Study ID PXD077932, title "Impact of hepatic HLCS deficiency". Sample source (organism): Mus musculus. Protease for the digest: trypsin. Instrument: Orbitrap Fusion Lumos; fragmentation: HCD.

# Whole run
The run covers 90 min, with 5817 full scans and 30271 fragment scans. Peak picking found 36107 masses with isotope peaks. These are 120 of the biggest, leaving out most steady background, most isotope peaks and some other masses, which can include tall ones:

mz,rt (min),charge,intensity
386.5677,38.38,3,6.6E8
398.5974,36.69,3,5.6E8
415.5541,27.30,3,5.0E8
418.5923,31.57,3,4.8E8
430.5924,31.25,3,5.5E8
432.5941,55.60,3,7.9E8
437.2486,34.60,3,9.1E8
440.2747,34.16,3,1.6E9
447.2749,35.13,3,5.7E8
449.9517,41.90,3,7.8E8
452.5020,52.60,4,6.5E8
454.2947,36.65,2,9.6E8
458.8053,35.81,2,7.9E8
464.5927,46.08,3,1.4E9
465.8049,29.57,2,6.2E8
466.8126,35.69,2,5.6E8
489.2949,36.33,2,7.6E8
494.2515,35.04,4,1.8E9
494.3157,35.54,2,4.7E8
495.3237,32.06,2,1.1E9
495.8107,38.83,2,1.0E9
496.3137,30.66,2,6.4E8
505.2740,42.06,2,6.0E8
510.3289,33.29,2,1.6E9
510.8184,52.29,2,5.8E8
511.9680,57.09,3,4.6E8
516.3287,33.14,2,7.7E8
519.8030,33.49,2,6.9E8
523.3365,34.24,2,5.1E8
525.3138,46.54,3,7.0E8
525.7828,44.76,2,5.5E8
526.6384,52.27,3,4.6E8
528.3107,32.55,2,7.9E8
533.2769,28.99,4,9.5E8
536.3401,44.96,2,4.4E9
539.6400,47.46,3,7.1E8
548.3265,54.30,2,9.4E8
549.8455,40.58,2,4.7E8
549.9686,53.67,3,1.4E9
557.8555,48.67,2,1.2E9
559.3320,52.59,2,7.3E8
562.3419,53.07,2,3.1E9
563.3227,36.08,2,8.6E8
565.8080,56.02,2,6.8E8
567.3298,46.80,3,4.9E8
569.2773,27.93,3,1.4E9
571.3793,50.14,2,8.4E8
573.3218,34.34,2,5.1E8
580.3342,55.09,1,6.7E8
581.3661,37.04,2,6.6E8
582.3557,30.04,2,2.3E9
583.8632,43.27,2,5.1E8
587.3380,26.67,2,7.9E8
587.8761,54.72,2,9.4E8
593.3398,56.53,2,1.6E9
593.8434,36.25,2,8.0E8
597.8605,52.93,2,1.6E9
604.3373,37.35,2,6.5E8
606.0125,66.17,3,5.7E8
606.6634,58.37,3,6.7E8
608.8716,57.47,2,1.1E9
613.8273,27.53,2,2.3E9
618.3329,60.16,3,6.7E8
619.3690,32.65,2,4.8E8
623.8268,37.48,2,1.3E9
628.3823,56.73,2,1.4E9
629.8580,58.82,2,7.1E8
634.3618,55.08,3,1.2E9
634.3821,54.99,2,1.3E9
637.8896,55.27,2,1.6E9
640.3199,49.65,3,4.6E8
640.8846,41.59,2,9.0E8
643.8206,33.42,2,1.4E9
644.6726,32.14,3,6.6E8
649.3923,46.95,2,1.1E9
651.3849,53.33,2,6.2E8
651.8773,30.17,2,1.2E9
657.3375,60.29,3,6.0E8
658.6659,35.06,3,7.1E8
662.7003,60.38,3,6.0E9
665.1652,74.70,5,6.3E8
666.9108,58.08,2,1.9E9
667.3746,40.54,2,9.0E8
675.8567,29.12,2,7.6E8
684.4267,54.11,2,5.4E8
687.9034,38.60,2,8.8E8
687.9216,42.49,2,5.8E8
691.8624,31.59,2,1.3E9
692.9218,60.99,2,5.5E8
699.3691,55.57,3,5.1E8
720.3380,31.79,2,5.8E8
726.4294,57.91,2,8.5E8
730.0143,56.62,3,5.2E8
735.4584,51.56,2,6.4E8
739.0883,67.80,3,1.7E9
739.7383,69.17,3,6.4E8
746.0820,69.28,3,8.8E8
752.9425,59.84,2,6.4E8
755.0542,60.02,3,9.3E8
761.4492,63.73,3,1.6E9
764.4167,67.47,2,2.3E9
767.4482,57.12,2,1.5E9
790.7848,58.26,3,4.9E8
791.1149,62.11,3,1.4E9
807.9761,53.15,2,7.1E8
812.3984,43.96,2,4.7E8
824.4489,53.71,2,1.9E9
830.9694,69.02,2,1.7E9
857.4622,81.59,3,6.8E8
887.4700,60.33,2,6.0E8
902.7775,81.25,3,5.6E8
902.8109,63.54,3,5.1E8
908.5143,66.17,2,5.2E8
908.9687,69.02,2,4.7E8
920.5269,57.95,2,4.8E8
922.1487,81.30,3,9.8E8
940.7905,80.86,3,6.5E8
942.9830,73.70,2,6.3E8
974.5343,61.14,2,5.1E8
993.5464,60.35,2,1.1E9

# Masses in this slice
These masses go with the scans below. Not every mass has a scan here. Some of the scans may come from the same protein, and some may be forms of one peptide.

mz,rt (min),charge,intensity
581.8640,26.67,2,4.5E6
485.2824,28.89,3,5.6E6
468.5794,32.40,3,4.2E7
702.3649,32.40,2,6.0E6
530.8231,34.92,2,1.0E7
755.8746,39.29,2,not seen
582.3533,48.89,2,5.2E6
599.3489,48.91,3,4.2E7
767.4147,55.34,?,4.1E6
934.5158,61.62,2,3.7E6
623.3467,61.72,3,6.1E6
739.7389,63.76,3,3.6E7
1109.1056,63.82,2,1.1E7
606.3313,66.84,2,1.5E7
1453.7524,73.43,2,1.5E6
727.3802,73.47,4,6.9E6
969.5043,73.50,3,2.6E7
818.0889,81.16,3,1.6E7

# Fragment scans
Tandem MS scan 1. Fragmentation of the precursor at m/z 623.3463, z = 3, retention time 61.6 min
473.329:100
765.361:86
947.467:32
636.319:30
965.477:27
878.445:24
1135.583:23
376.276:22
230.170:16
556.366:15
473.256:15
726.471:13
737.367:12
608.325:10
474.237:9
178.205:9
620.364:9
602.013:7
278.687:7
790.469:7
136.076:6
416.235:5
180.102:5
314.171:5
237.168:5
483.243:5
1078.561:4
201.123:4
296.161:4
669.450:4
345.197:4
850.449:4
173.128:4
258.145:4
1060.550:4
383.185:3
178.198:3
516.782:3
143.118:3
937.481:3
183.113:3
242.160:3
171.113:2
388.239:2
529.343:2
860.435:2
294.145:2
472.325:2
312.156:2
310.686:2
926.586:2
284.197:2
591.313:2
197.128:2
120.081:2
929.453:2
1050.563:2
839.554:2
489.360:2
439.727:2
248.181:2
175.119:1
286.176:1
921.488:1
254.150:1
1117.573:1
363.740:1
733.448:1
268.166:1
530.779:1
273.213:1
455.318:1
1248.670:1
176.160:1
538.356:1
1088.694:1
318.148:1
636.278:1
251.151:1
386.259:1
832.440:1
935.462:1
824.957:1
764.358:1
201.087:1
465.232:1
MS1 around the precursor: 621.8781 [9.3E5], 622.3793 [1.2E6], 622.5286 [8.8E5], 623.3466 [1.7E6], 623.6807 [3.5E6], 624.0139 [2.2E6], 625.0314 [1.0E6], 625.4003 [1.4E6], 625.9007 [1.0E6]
Peak annotations: y1 +K[TMT6plex] (376.276); y2 +P (473.329); y2^2 (237.168); y3 +M[Oxidation] (620.364); y3^2 (310.686); y4 +L (733.448); y5 +G (790.469); b1 +[TMT6plex]-D (345.197); b2 +A (416.235); b3 +G (473.256); b4 +Y (636.319); b5 +E (765.361); b6 +I (878.445); b7 +S (965.477); b8 +L (1078.561); b9 +G (1135.583); b10 +L (1248.670); y2-18 (455.318); y3-64 (556.366); y3-64^2 (278.687); y4-64 (669.450); y5-64 (726.471); y6-64 (839.554); y7-64 (926.586); b6-18 (860.435); b7-18 (947.467); b8-18 (1060.550); b9-18 (1117.573); a2 (388.239); a4 (608.325); a5 (737.367); a6 (850.449); a7 (937.481); a8 (1050.563); precursor-64^3 (602.013); int. LG-28 (143.118); int. LG (171.113); int. IS-28 (173.128); int. IS-18 (183.113); int. IS (201.123); int. SLG (258.145); int. LGL (284.197); int. GLM[Oxidation] (318.148); Y immonium (136.076); whole tag (230.170)
Putative peptide: [TMT6plex]-DAGYEISLGLM[Oxidation]PK[TMT6plex], 0.99

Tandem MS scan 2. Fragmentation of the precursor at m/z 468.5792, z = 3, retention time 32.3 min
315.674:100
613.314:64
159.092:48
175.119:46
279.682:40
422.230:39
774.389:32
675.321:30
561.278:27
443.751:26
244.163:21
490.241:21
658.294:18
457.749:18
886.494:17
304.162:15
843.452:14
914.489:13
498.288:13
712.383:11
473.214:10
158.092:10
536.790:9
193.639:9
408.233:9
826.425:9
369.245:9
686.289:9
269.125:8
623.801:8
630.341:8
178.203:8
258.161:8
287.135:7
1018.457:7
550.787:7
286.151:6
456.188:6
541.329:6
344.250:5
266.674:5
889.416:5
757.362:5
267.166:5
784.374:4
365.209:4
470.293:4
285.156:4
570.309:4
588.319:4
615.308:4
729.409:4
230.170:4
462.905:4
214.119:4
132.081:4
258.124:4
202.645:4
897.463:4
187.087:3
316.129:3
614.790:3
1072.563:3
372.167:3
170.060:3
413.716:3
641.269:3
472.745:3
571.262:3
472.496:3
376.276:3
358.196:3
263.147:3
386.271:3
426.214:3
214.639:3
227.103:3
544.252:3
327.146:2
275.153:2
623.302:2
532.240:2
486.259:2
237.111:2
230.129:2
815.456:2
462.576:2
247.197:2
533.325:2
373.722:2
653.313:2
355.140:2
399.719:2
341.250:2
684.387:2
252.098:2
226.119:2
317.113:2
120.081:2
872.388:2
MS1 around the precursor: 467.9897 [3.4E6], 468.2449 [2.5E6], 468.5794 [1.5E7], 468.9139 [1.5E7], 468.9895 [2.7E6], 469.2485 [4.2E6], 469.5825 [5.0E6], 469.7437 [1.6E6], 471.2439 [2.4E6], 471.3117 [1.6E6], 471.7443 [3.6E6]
Peak annotations: y1 +R (175.119); y2 +E (304.162); y3 +W (490.241); y4 +A (561.278); y5 +N (675.321); y6 +V (774.389); y7 +D (889.416); y8 +E (1018.457); b1 +[TMT6plex]-R (386.271); b1^2 (193.639); b2^2 +E (258.161); b3 +D (630.341); b3^2 (315.674); b4 +V (729.409); b4^2 (365.209); b5 +N (843.452); b5^2 (422.230); b6 +A (914.489); b6^2 (457.749); b7^2 +W (550.787); b8^2 +E (615.308); y1-17 (158.092); y2-18 (286.151); y2-17 (287.135); y3-17 (473.214); y3-17^2 (237.111); y4-17 (544.252); y5-17 (658.294); y6-17 (757.362); y7-17 (872.388); b2-17 (498.288); b3-17 (613.314); b4-17 (712.383); b5-17 (826.425); b5-17^2 (413.716); b6-17 (897.463); a5 (815.456); a6 (886.494); precursor-18^3 (462.576); precursor-17^3 (462.905); int. VN (214.119); int. AW-28 (230.129); int. AW (258.124); int. VNA (285.156); int. WE (316.129); int. NAW (372.167); W immonium (159.092); whole tag (230.170)
Putative peptide: [TMT6plex]-REDVNAWER, 0.99

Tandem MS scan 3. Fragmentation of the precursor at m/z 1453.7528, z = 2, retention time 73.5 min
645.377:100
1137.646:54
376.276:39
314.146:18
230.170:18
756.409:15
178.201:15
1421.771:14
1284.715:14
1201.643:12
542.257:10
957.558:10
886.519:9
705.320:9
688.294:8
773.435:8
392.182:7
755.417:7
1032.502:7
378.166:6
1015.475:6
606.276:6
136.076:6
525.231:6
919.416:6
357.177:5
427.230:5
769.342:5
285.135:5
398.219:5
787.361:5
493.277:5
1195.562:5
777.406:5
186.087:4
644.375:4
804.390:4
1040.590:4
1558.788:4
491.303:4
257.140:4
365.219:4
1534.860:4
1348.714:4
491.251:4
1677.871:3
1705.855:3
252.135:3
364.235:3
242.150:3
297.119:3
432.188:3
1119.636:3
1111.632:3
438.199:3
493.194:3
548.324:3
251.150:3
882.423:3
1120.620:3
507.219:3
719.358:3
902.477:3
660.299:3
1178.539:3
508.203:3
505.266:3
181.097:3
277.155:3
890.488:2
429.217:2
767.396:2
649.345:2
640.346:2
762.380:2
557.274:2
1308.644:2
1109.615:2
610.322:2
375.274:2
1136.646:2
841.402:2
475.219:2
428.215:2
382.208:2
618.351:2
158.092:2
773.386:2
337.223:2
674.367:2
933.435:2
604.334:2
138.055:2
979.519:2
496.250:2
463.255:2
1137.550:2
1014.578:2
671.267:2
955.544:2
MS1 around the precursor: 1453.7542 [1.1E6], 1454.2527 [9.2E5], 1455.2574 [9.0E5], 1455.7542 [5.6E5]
Peak annotations: y1 +K[TMT6plex] (376.276); y2 +D (491.303); y3 +G (548.324); y4 +P (645.377); y5 +Q (773.435); y6 +L (886.519); y7 +A (957.558); y9 +PM[Oxidation] (1201.643); y10 +F (1348.714); b2 +NA (186.087); b3 +Q (314.146); b4 +L (427.230); b5 +D (542.257); b6 +Y (705.320); b7 +V (804.390); b8 +D (919.416); b9 +L (1032.502); b10 +Y (1195.562); b11 +I (1308.644); b13 +IH (1558.788); b14 +F (1705.855); y5-17 (756.409); y8-64 (1040.590); y9-64 (1137.646); y10-64 (1284.715); y11-64 (1421.771); y12-64 (1534.860); b3-17 (297.119); b5-17 (525.231); b6-17 (688.294); b7-17 (787.361); b9-17 (1015.475); b10-17 (1178.539); a2 (158.092); a14 (1677.871); int. QL (242.150); int. IH (251.150); int. HF-28 (257.140); int. LY (277.155); int. HF (285.135); int. QLD (357.177); int. IIH (364.235); int. DYV (378.166); int. LDY (392.182); int. IHF (398.219); int. AQLD (428.215); int. PM[Oxidation]AL (429.217); int. LDYV (491.251); int. DYVD (493.194); int. DLYI (505.266); int. PM[Oxidation]ALQ (557.274); Y immonium (136.076); whole tag (230.170)
Putative peptide: NAQLDYVDLYIIHFPM[Oxidation]ALQPGDK[TMT6plex], 0.98

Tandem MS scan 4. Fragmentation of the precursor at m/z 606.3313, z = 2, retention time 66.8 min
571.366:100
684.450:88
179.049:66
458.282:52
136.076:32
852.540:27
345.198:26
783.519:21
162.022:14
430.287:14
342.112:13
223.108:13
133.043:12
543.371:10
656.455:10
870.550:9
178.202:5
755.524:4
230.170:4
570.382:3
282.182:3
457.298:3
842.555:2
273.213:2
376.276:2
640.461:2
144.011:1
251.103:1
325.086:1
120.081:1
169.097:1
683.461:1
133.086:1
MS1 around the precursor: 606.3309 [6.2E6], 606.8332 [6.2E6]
Peak annotations: y1 +C[Carbamidomethyl] (179.049); y2 +Y (342.112); b1 +[TMT6plex]-D (345.198); b2 +I (458.282); b3 +I (571.366); b4 +L (684.450); b5 +V (783.519); b6 +S (870.550); b6-18 (852.540); a2 (430.287); a3 (543.371); a4 (656.455); a5 (755.524); a6 (842.555); int. SY-28 (223.108); int. SY (251.103); C(cam) immonium (133.043); Y immonium (136.076); whole tag (230.170)
Putative peptide: [TMT6plex]-DIILVSYC[Carbamidomethyl], 0.99

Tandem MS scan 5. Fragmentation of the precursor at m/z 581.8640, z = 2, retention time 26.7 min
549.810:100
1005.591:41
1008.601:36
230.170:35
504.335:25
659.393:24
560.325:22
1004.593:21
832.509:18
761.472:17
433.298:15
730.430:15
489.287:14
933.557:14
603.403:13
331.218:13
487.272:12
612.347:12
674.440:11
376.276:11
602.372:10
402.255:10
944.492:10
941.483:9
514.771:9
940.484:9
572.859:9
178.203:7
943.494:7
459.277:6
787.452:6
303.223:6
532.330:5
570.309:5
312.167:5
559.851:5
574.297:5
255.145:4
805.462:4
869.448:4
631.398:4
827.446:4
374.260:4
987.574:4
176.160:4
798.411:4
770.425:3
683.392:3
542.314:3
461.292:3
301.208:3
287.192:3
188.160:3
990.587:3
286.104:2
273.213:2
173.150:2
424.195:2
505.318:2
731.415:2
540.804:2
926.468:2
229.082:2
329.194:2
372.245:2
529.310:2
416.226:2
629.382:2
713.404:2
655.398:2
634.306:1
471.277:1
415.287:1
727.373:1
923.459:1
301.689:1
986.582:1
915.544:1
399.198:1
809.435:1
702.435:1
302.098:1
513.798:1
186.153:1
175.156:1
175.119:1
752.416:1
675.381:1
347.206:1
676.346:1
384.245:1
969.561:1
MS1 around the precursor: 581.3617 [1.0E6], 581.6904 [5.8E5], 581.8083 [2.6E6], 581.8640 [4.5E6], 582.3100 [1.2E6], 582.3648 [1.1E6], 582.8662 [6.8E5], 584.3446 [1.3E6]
Peak annotations: y1 +K[TMT6plex] (376.276); y2 +G (433.298); y3 +A (504.335); y4 +V (603.403); y5 +A (674.440); y6 +S (761.472); y7 +A (832.509); b1 +[TMT6plex]-T (331.218); b2 +A (402.255); b3 +S (489.287); b4 +A (560.325); b5 +V (659.393); b6 +A (730.430); b7 +G (787.452); y2-18 (415.287); b2-18 (384.245); b3-18 (471.277); b4-18 (542.314); a1 (303.223); a2 (374.260); a3 (461.292); a4 (532.330); a5 (631.398); a6 (702.435); precursor-18^2 (572.859); whole tag (230.170)
Putative peptide: [TMT6plex]-TASAVAGK[TMT6plex], 0.99
Further peaks fit a co-eluting peptide: [TMT6plex]-AADM[Oxidation]LSGPR, 2+, precursor 581.81. Ions: y1 (175.119); y3 (329.194); b2 (372.245); y4 (416.226); b3 (487.272); y5 (529.310); b4 (634.306); y6 (676.346)

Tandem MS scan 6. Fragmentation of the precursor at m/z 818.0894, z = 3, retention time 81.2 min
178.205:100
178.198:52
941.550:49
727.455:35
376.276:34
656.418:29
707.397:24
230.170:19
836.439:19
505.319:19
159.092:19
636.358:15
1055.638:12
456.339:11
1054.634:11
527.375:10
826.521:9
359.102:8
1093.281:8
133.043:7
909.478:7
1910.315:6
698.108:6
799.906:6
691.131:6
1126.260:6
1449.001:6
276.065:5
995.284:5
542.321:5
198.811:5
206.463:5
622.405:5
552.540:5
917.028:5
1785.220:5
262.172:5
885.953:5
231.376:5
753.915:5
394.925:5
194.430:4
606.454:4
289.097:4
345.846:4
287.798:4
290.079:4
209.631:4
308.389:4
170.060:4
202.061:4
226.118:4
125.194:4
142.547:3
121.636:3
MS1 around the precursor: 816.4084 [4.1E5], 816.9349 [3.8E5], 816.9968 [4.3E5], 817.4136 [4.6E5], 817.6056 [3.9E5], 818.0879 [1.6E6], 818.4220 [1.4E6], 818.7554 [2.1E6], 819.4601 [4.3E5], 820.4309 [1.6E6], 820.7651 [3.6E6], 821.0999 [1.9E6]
Peak annotations: y1 +K[TMT6plex] (376.276); y2 +E (505.319); y3 +M (636.358); y4 +A (707.397); y5 +E (836.439); b2 +[TMT6plex]-LL (456.339); b3 +A (527.375); b4 +E (656.418); b5 +A (727.455); b6 +V (826.521); b7 +D (941.550); b8 +L (1054.634); int. C[Carbamidomethyl]D (276.065); C(cam) immonium (133.043); W immonium (159.092); whole tag (230.170); b8 iso1 (1055.638)
Putative peptide: [TMT6plex]-LLAEAVDLC[Carbamidomethyl]DTWEAMEK[TMT6plex], 0.99

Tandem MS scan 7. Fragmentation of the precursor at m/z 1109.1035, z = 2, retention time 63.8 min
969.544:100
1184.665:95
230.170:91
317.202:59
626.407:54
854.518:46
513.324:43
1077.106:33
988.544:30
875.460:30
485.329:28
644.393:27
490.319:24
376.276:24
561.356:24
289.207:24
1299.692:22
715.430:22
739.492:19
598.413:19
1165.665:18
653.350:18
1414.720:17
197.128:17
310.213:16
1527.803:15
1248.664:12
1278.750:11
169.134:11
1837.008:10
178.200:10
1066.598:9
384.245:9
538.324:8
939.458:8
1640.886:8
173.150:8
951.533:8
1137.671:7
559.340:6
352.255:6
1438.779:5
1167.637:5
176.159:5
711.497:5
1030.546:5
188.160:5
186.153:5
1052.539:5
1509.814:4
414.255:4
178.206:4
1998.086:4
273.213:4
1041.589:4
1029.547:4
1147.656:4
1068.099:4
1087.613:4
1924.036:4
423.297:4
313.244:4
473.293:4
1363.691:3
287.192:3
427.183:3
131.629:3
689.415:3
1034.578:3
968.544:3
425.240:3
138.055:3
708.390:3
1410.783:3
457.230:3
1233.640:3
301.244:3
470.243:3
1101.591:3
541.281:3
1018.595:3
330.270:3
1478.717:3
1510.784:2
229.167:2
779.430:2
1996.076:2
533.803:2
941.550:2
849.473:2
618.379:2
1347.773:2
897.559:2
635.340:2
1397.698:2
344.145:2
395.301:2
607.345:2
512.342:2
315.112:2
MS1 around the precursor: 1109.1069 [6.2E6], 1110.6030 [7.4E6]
Peak annotations: y1 +K[TMT6plex] (376.276); y2 +N (490.319); y3 +A (561.356); y4 +M[Oxidation] (708.390); y5 +A (779.430); y6 +C[Carbamidomethyl] (939.458); y7 +L (1052.539); y9 +PV (1248.664); y10 +D (1363.691); y11 +D (1478.717); b1 +[TMT6plex]-S (317.202); b2 +P (414.255); b3 +V (513.324); b4 +L (626.407); b5 +L (739.492); b6 +D (854.518); b7 +D (969.544); b8 +P (1066.598); b9 +V (1165.665); b10 +L (1278.750); b11 +C[Carbamidomethyl] (1438.779); b12 +A (1509.814); y2-17 (473.293); y4-64 (644.393); y5-64 (715.430); y6-64 (875.460); y7-64 (988.544); y8-64 (1087.613); y9-64 (1184.665); y10-64 (1299.692); y11-64 (1414.720); y12-64 (1527.803); y13-64 (1640.886); y15-64 (1837.008); b7-18 (951.533); b9-18 (1147.656); a1 (289.207); a3 (485.329); a4 (598.413); a5 (711.497); a7 (941.550); a9 (1137.671); a11 (1410.783); precursor-64^2 (1077.106); int. PV-28 (169.134); int. PV (197.128); int. PVL (310.213); int. LDD (344.145); int. PVLL (423.297); int. DPVL (425.240); int. DDPV (427.183); int. LLDD (457.230); int. PVLC[Carbamidomethyl] (470.243); int. PVLLD (538.324); int. PVLC[Carbamidomethyl]A (541.281); int. PVLLDD (653.350); whole tag (230.170)
Putative peptide: [TMT6plex]-SPVLLDDPVLC[Carbamidomethyl]AM[Oxidation]ANK[TMT6plex], 0.99

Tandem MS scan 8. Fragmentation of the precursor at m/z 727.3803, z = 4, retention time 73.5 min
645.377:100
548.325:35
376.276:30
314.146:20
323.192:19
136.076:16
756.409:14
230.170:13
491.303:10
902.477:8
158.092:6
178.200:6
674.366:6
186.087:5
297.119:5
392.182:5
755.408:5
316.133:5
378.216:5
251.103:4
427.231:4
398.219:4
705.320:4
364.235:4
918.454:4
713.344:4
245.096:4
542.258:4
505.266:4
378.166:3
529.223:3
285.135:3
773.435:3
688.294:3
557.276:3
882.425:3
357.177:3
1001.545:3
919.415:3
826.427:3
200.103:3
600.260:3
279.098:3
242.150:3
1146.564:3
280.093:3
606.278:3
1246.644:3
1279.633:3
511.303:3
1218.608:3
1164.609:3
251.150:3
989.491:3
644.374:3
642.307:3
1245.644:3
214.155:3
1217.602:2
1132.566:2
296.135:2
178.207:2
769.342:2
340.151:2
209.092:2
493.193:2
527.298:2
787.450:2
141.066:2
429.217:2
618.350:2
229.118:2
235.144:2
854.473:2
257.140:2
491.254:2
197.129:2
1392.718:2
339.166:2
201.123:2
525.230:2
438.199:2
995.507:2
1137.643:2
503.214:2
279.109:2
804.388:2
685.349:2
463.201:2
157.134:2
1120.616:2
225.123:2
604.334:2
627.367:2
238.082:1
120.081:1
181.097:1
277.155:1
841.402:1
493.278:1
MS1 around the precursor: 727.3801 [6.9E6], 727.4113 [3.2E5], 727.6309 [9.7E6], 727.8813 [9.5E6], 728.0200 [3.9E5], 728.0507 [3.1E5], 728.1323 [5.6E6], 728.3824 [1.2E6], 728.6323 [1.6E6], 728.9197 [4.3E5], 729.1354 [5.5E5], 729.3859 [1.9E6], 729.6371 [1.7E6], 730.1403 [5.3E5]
The same neutral mass as scan 3, in a different charge state and at about the same time. Shared peaks include scan 3's b6, b7, b8, y1, y2, y3, y4 and y5.
Peak annotations: y1 +K[TMT6plex] (376.276); y2 +D (491.303); y3 +G (548.325); y4 +P (645.377); y4^2 (323.192); y5 +Q (773.435); b2 +NA (186.087); b3 +Q (314.146); b4 +L (427.231); b5 +D (542.258); b6 +Y (705.320); b7 +V (804.388); b8 +D (919.415); y4-18 (627.367); y5-17 (756.409); y5-18^2 (378.216); y9-64 (1137.643); b3-18 (296.135); b3-17 (297.119); b5-17 (525.230); b6-17 (688.294); a2 (158.092); int. AQ (200.103); int. LD-28 (201.123); int. QL-28 (214.155); int. LD (229.118); int. QL (242.150); int. PM[Oxidation] (245.096); int. DY-28 (251.103); int. IH (251.150); int. HF-28 (257.140); int. LY (277.155); int. DY (279.098); int. HF (285.135); int. PM[Oxidation]A (316.133); int. QLD (357.177); int. IIH (364.235); int. DYV (378.166); int. LDY (392.182); int. IHF (398.219); int. PM[Oxidation]AL (429.217); int. FPM[Oxidation]A (463.201); int. LDYV (491.254); int. DYVD (493.193); int. DLYI (505.266); int. IIHF (511.303); int. YIIH (527.298); int. HFPM[Oxidation] (529.223); int. PM[Oxidation]ALQ (557.276); F immonium (120.081); Y immonium (136.076); whole tag (230.170)
Putative peptide: NAQLDYVDLYIIHFPM[Oxidation]ALQPGDK[TMT6plex], 0.95

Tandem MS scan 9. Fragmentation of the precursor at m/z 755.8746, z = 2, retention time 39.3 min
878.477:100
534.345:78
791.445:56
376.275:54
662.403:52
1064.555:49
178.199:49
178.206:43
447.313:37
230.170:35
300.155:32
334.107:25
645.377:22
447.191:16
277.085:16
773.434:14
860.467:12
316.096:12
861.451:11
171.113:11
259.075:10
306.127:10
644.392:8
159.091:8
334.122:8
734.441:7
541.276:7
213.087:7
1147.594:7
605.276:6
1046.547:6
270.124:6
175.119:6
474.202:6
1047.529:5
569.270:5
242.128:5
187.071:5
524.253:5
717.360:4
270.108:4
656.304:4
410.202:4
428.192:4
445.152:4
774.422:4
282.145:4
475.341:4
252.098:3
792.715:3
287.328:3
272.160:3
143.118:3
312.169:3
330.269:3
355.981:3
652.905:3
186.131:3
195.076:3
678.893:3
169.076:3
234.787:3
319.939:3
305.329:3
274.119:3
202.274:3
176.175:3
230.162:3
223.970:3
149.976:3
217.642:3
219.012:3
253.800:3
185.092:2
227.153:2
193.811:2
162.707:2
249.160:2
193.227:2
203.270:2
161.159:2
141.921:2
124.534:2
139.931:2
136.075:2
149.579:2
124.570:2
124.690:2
Peak annotations: y1 +K[TMT6plex] (376.275); y2 +A (447.313); y3 +S (534.345); y4 +Q (662.403); y5 +E (791.445); y6 +S (878.477); y7 +W (1064.555); b2 +LG (171.113); b3 +E (300.155); b4 +M[Oxidation] (447.191); y4-18 (644.392); y4-17 (645.377); y5-18 (773.434); y5-17 (774.422); y6-18 (860.467); y6-17 (861.451); y7-18 (1046.547); y7-17 (1047.529); y8-64 (1147.594); b3-18 (282.145); b5-64 (569.270); b6-64 (656.304); a2 (143.118); a3 (272.160); int. GE (187.071); int. EM[Oxidation]-18 (259.075); int. WS (274.119); int. EM[Oxidation] (277.085); int. M[Oxidation]W-28 (306.127); int. GEM[Oxidation]-18 (316.096); int. GEM[Oxidation] (334.107); int. M[Oxidation]W (334.122); W immonium (159.091); whole tag (230.170)
Putative peptide: LGEM[Oxidation]WSEQSAK[TMT6plex], 0.99

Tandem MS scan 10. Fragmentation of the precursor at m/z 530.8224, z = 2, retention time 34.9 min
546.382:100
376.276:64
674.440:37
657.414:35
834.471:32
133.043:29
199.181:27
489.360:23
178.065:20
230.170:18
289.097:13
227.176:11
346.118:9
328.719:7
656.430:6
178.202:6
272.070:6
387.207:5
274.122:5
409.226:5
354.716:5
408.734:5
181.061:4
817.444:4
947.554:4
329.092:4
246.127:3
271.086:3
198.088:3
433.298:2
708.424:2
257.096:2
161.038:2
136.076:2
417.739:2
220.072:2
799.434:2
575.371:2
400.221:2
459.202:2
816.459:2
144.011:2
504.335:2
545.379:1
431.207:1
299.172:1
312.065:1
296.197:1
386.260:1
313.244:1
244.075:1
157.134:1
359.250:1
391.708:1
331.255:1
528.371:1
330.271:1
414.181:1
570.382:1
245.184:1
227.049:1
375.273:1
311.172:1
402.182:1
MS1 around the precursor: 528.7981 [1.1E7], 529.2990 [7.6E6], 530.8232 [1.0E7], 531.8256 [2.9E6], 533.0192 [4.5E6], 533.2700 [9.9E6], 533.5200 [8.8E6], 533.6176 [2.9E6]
Peak annotations: y1 +K[TMT6plex] (376.276); y2 +L (489.360); y3 +G (546.382); y4 +Q (674.440); y5 +C[Carbamidomethyl] (834.471); y5^2 (417.739); y6 +L (947.554); b2 +IL (227.176); b3 +C[Carbamidomethyl] (387.207); y1-17 (359.250); y3-18 (528.371); y4-18 (656.430); y4-17 (657.414); y5-17 (817.444); y5-17^2 (409.226); a2 (199.181); int. LC[Carbamidomethyl]-28 (246.127); int. LC[Carbamidomethyl] (274.122); int. C[Carbamidomethyl]Q (289.097); int. QGL (299.172); int. C[Carbamidomethyl]QG (346.118); int. LC[Carbamidomethyl]Q (402.182); int. LC[Carbamidomethyl]QG (459.202); C(cam) immonium (133.043); whole tag (230.170)
Putative peptide: ILC[Carbamidomethyl]QGLK[TMT6plex], 0.98

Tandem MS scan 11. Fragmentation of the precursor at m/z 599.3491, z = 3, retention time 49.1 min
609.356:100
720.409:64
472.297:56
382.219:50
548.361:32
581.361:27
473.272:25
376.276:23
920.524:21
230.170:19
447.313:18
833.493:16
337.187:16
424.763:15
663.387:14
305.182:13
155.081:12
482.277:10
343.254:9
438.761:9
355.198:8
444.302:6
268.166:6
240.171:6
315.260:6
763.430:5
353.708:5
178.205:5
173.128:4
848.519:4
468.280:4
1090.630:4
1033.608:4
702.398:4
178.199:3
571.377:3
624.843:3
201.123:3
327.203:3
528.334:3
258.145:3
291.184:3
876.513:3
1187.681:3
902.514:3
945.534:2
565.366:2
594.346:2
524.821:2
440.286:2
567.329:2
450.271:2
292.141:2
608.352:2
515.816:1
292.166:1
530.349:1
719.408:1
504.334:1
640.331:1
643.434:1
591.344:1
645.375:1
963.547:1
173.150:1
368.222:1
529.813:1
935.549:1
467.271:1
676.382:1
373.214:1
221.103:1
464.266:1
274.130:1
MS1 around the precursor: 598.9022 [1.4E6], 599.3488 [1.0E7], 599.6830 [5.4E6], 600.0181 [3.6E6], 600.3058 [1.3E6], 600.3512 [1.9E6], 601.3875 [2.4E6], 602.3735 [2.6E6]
Peak annotations: y1 +K[TMT6plex] (376.276); y2 +A (447.313); y3 +T (548.361); y4 +D (663.387); y5 +G (720.409); y6 +I (833.493); y7 +S (920.524); y8 +L (1033.608); y9 +G (1090.630); y10 +P (1187.681); y10^2 (594.346); b1 +[TMT6plex]-I (343.254); b2 +E (472.297); b3 +H (609.356); b3^2 (305.182); b4^2 +P (353.708); b5 +G (763.430); b5^2 (382.219); b6 +L (876.513); b6^2 (438.761); b7 +S (963.547); b7^2 (482.277); b9^2 +IG (567.329); b10^2 +D (624.843); y3-18 (530.349); y4-18 (645.375); y5-18 (702.398); y7-18 (902.514); b3-18 (591.344); b5-18^2 (373.214); b7-18 (945.534); b7-18^2 (473.272); b8-18^2 (529.813); a1 (315.260); a2 (444.302); a3 (581.361); a6 (848.519); a7 (935.549); int. PG (155.081); int. LS-28 (173.128); int. LS (201.123); int. GLS (258.145); int. PGL (268.166); int. HPG (292.141); int. PGLS (355.198); int. PGLSI (468.280); whole tag (230.170)
Putative peptide: [TMT6plex]-IEHPGLSIGDTAK[TMT6plex], 0.99

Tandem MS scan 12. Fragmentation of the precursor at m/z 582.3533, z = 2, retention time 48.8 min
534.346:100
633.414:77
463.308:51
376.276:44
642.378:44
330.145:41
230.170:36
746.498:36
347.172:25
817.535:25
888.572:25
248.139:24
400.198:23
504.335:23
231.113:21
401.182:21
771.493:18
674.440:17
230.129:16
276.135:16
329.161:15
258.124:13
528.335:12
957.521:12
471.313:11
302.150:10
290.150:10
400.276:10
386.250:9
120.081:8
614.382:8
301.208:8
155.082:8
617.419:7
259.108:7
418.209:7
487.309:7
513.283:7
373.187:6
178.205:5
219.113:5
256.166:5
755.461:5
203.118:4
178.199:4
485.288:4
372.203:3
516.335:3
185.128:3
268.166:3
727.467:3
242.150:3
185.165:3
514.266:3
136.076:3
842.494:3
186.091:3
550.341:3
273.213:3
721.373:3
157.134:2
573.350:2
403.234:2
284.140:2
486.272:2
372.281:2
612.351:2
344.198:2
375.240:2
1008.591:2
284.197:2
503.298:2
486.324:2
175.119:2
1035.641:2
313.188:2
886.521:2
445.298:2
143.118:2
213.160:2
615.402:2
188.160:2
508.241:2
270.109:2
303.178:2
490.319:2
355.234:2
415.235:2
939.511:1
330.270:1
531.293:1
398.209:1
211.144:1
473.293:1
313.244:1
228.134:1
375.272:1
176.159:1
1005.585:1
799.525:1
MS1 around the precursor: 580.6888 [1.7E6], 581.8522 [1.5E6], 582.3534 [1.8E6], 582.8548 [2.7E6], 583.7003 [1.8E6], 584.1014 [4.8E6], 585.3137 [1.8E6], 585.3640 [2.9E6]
Peak annotations: y1 +K[TMT6plex] (376.276); y2 +S (463.308); y3 +A (534.346); y4 +V (633.414); y5 +L (746.498); y6 +A (817.535); y7 +A (888.572); y8 +F (1035.641); b2 +QF (276.135); b3 +A (347.172); b4 +A (418.209); b5 +L (531.293); y2-18 (445.298); y3-18 (516.335); y4-18 (615.402); y6-18 (799.525); b2-18 (258.124); b2-17 (259.108); b3-18 (329.161); b3-17 (330.145); b4-18 (400.198); b4-17 (401.182); b5-18 (513.283); b5-17 (514.266); b6-18 (612.351); a2 (248.139); a5 (503.298); precursor-18^2 (573.350); int. AL-28 (157.134); int. AL (185.128); int. LV-28 (185.165); int. LV (213.160); int. FA (219.113); int. AAL (256.166); int. ALV (284.197); int. FAA (290.150); int. AALV (355.234); int. FAAL (403.234); F immonium (120.081); whole tag (230.170)
Putative peptide: QFAALVASK[TMT6plex], 0.99

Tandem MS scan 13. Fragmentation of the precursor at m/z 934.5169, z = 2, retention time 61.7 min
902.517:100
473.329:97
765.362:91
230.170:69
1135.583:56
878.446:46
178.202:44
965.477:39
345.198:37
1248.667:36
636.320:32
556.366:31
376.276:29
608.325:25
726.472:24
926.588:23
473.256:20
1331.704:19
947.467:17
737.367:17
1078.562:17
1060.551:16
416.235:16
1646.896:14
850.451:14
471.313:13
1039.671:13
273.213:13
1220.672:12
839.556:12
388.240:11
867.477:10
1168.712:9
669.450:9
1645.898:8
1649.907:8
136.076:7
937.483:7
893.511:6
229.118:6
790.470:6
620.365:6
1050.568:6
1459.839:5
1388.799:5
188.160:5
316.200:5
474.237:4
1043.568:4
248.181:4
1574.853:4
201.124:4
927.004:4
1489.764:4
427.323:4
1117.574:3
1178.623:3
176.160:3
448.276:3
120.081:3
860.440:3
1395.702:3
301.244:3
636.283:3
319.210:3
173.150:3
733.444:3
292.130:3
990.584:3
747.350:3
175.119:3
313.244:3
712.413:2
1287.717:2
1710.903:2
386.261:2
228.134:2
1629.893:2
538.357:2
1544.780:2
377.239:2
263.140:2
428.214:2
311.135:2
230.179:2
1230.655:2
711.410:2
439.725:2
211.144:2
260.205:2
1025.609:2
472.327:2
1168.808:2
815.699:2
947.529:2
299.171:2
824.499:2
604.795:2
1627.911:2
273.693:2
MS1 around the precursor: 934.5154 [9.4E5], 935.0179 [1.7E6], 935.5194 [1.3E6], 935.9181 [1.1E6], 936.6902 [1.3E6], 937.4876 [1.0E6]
The same neutral mass as scan 1, in a different charge state and at about the same time. Shared peaks include that scan's b8, b9, b10, y1, y2, y3, y4 and y5.
Peak annotations: y1 +K[TMT6plex] (376.276); y2 +P (473.329); y3 +M[Oxidation] (620.365); y4 +L (733.444); y5 +G (790.470); y7 +SL (990.584); b1 +[TMT6plex]-D (345.198); b2 +A (416.235); b3 +G (473.256); b4 +Y (636.320); b5 +E (765.362); b6 +I (878.446); b7 +S (965.477); b8 +L (1078.562); b9 +G (1135.583); b10 +L (1248.667); b11 +M[Oxidation] (1395.702); y3-64 (556.366); y4-64 (669.450); y5-64 (726.472); y6-64 (839.556); y7-64 (926.588); y8-64 (1039.671); y9-64 (1168.712); y11-64 (1388.799); y12-64 (1459.839); b5-18 (747.350); b6-18 (860.440); b7-18 (947.467); b8-18 (1060.551); b9-18 (1117.574); b10-18 (1230.655); b11-64 (1331.704); a2 (388.240); a4 (608.325); a5 (737.367); a6 (850.451); a7 (937.483); a8 (1050.568); a10 (1220.672); precursor-64^2 (902.517); int. IS (201.124); int. AGY (292.130); Y immonium (136.076); whole tag (230.170)
Putative peptide: [TMT6plex]-DAGYEISLGLM[Oxidation]PK[TMT6plex], 0.99

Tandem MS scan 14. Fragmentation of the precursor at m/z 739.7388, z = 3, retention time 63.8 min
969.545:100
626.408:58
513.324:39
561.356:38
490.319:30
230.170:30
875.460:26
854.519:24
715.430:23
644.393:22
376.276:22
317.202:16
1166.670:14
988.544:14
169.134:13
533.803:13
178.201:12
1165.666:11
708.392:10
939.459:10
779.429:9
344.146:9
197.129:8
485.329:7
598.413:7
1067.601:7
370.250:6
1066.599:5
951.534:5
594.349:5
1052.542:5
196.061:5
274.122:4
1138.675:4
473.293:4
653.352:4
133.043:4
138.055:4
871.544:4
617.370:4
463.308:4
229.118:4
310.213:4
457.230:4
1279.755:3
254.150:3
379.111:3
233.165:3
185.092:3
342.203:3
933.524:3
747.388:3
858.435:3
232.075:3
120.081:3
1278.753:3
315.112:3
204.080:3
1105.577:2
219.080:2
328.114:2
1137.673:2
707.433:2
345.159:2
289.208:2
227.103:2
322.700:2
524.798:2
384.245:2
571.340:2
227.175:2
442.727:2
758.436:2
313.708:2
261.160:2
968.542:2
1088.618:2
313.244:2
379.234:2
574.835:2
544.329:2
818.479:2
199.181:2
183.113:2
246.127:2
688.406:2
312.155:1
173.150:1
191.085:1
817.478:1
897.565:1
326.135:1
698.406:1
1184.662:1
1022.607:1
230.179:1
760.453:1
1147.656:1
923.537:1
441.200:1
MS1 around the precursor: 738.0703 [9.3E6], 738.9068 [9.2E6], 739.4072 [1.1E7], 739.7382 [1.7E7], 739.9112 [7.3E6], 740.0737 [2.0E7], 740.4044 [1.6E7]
The same neutral mass as scan 7, in a different charge state and at about the same time. Shared peaks include scan 7's b10, y1, y2, y3, y4, y5, y6 and y7.
Peak annotations: y1 +K[TMT6plex] (376.276); y2 +N (490.319); y3 +A (561.356); y4 +M[Oxidation] (708.392); y5 +A (779.429); y6 +C[Carbamidomethyl] (939.459); y7 +L (1052.542); b1 +[TMT6plex]-S (317.202); b3 +PV (513.324); b4 +L (626.408); b6 +LD (854.519); b7 +D (969.545); b8 +P (1066.599); b9 +V (1165.666); b10 +L (1278.753); y2-17 (473.293); y3-17 (544.329); y4-64 (644.393); y5-64 (715.430); y6-64 (875.460); y7-64 (988.544); y9-64 (1184.662); b7-18 (951.534); b9-18 (1147.656); a1 (289.208); a3 (485.329); a4 (598.413); a9 (1137.673); int. PV-28 (169.134); int. AM[Oxidation]-28 (191.085); int. PV (197.129); int. LL-28 (199.181); int. C[Carbamidomethyl]A-28 (204.080); int. AM[Oxidation] (219.080); int. LL (227.175); int. LD (229.118); int. C[Carbamidomethyl]A (232.075); int. LC[Carbamidomethyl]-28 (246.127); int. LC[Carbamidomethyl] (274.122); int. PVL (310.213); int. DPV (312.155); int. DDP (328.114); int. LLD (342.203); int. LDD (344.146); int. LC[Carbamidomethyl]A (345.159); int. C[Carbamidomethyl]AM[Oxidation] (379.111); int. LDDP (441.200); int. LLDD (457.230); int. PVLLDD (653.352); C(cam) immonium (133.043); whole tag (230.170); b8 iso1 (1067.601); b9 iso1 (1166.670); b10 iso1 (1279.755)
Putative peptide: [TMT6plex]-SPVLLDDPVLC[Carbamidomethyl]AM[Oxidation]ANK[TMT6plex], 0.99

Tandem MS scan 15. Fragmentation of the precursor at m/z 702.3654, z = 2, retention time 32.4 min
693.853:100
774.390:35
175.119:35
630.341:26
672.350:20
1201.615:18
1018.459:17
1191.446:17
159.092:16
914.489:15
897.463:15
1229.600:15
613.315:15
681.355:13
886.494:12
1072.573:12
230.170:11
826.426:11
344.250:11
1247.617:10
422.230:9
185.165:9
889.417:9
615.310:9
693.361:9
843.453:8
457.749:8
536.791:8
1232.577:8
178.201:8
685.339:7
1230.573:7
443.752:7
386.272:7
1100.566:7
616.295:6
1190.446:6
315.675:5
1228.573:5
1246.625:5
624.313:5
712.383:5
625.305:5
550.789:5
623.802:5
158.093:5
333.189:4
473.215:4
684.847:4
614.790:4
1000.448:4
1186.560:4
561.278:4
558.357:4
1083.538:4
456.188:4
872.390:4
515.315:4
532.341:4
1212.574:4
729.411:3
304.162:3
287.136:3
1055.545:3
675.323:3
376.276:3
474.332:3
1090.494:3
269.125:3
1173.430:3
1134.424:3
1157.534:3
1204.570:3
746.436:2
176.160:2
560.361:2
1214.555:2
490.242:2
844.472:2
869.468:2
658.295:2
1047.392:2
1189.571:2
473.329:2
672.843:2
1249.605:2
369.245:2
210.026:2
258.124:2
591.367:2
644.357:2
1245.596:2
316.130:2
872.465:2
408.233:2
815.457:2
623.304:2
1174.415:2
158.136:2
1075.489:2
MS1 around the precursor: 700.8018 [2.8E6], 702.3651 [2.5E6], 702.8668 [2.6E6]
The same neutral mass as scan 2, at another charge and at about the same time. Shared peaks include scan 2's y1, y2, y3, y4, y5, y6, y7 and y8.
Peak annotations: y1 +R (175.119); y2 +E (304.162); y3 +W (490.242); y4 +A (561.278); y5 +N (675.323); y6 +V (774.390); y7 +D (889.417); y8 +E (1018.459); b1 +[TMT6plex]-R (386.272); b2 +E (515.315); b3 +D (630.341); b4 +V (729.411); b5 +N (843.453); b5^2 (422.230); b6 +A (914.489); b6^2 (457.749); b7 +W (1100.566); b7^2 (550.789); b8^2 +E (615.310); y1-17 (158.093); y2-17 (287.136); y3-17 (473.215); y5-17 (658.295); y7-17 (872.390); y8-18 (1000.448); b3-17 (613.315); b4-17 (712.383); b5-17 (826.426); b6-17 (897.463); b7-17 (1083.538); a5 (815.457); a6 (886.494); a7 (1072.573); precursor-18^2 (693.361); precursor-17^2 (693.853); int. AW (258.124); int. WE (316.130); W immonium (159.092); whole tag (230.170)
Putative peptide: [TMT6plex]-REDVNAWER, 0.99

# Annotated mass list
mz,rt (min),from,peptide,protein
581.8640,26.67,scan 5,[TMT6plex]-TASAVAGK[TMT6plex],Psmd1
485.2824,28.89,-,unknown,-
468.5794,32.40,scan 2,[TMT6plex]-REDVNAWER,Aass
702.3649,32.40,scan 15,[TMT6plex]-REDVNAWER,Aass
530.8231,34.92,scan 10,ILC[Carbamidomethyl]QGLK[TMT6plex],Rnh1 (or a close relative)
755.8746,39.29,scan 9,LGEM[Oxidation]WSEQSAK[TMT6plex],Hmgb2
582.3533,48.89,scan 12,QFAALVASK[TMT6plex],Psmd1
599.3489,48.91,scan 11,[TMT6plex]-IEHPGLSIGDTAK[TMT6plex],Hmgb2
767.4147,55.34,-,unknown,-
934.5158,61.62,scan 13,[TMT6plex]-DAGYEISLGLM[Oxidation]PK[TMT6plex],Aass
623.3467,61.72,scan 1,[TMT6plex]-DAGYEISLGLM[Oxidation]PK[TMT6plex],Aass
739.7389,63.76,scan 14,[TMT6plex]-SPVLLDDPVLC[Carbamidomethyl]AM[Oxidation]ANK[TMT6plex],Akr1c14
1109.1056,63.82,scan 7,[TMT6plex]-SPVLLDDPVLC[Carbamidomethyl]AM[Oxidation]ANK[TMT6plex],Akr1c14
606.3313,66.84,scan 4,[TMT6plex]-DIILVSYC[Carbamidomethyl],Akr1c14
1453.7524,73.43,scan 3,NAQLDYVDLYIIHFPM[Oxidation]ALQPGDK[TMT6plex],Akr1c14
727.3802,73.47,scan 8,NAQLDYVDLYIIHFPM[Oxidation]ALQPGDK[TMT6plex],Akr1c14
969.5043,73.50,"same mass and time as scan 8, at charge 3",NAQLDYVDLYIIHFPM[Oxidation]ALQPGDK[TMT6plex],Akr1c14
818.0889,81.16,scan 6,[TMT6plex]-LLAEAVDLC[Carbamidomethyl]DTWEAMEK[TMT6plex],Akr1c14

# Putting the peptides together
- Scans 1, 2, 13 and 15: 2 peptides of Alpha-aminoadipic semialdehyde synthase, mitochondrial (Aass, Q99K67). These scans cover residues 30-38 and 200-212 of its 926 residues.
- Scans 3, 4, 6, 7, 8 and 14: 4 peptides of 3-alpha-hydroxysteroid dehydrogenase type 1 (Akr1c14, Q91WT7). These scans cover residues 105-127, 137-153, 210-217 and 232-247 of its 323 residues.
- Scans 5 and 12: 2 peptides of 26S proteasome non-ATPase regulatory subunit 1 (Psmd1, Q3TXS7). These scans cover residues 58-66 and 303-310 of its 953 residues.
- Scans 9 and 11: 2 peptides of High mobility group protein B2 (Hmgb2, P30681). These scans cover residues 115-127 and 129-139 of its 210 residues.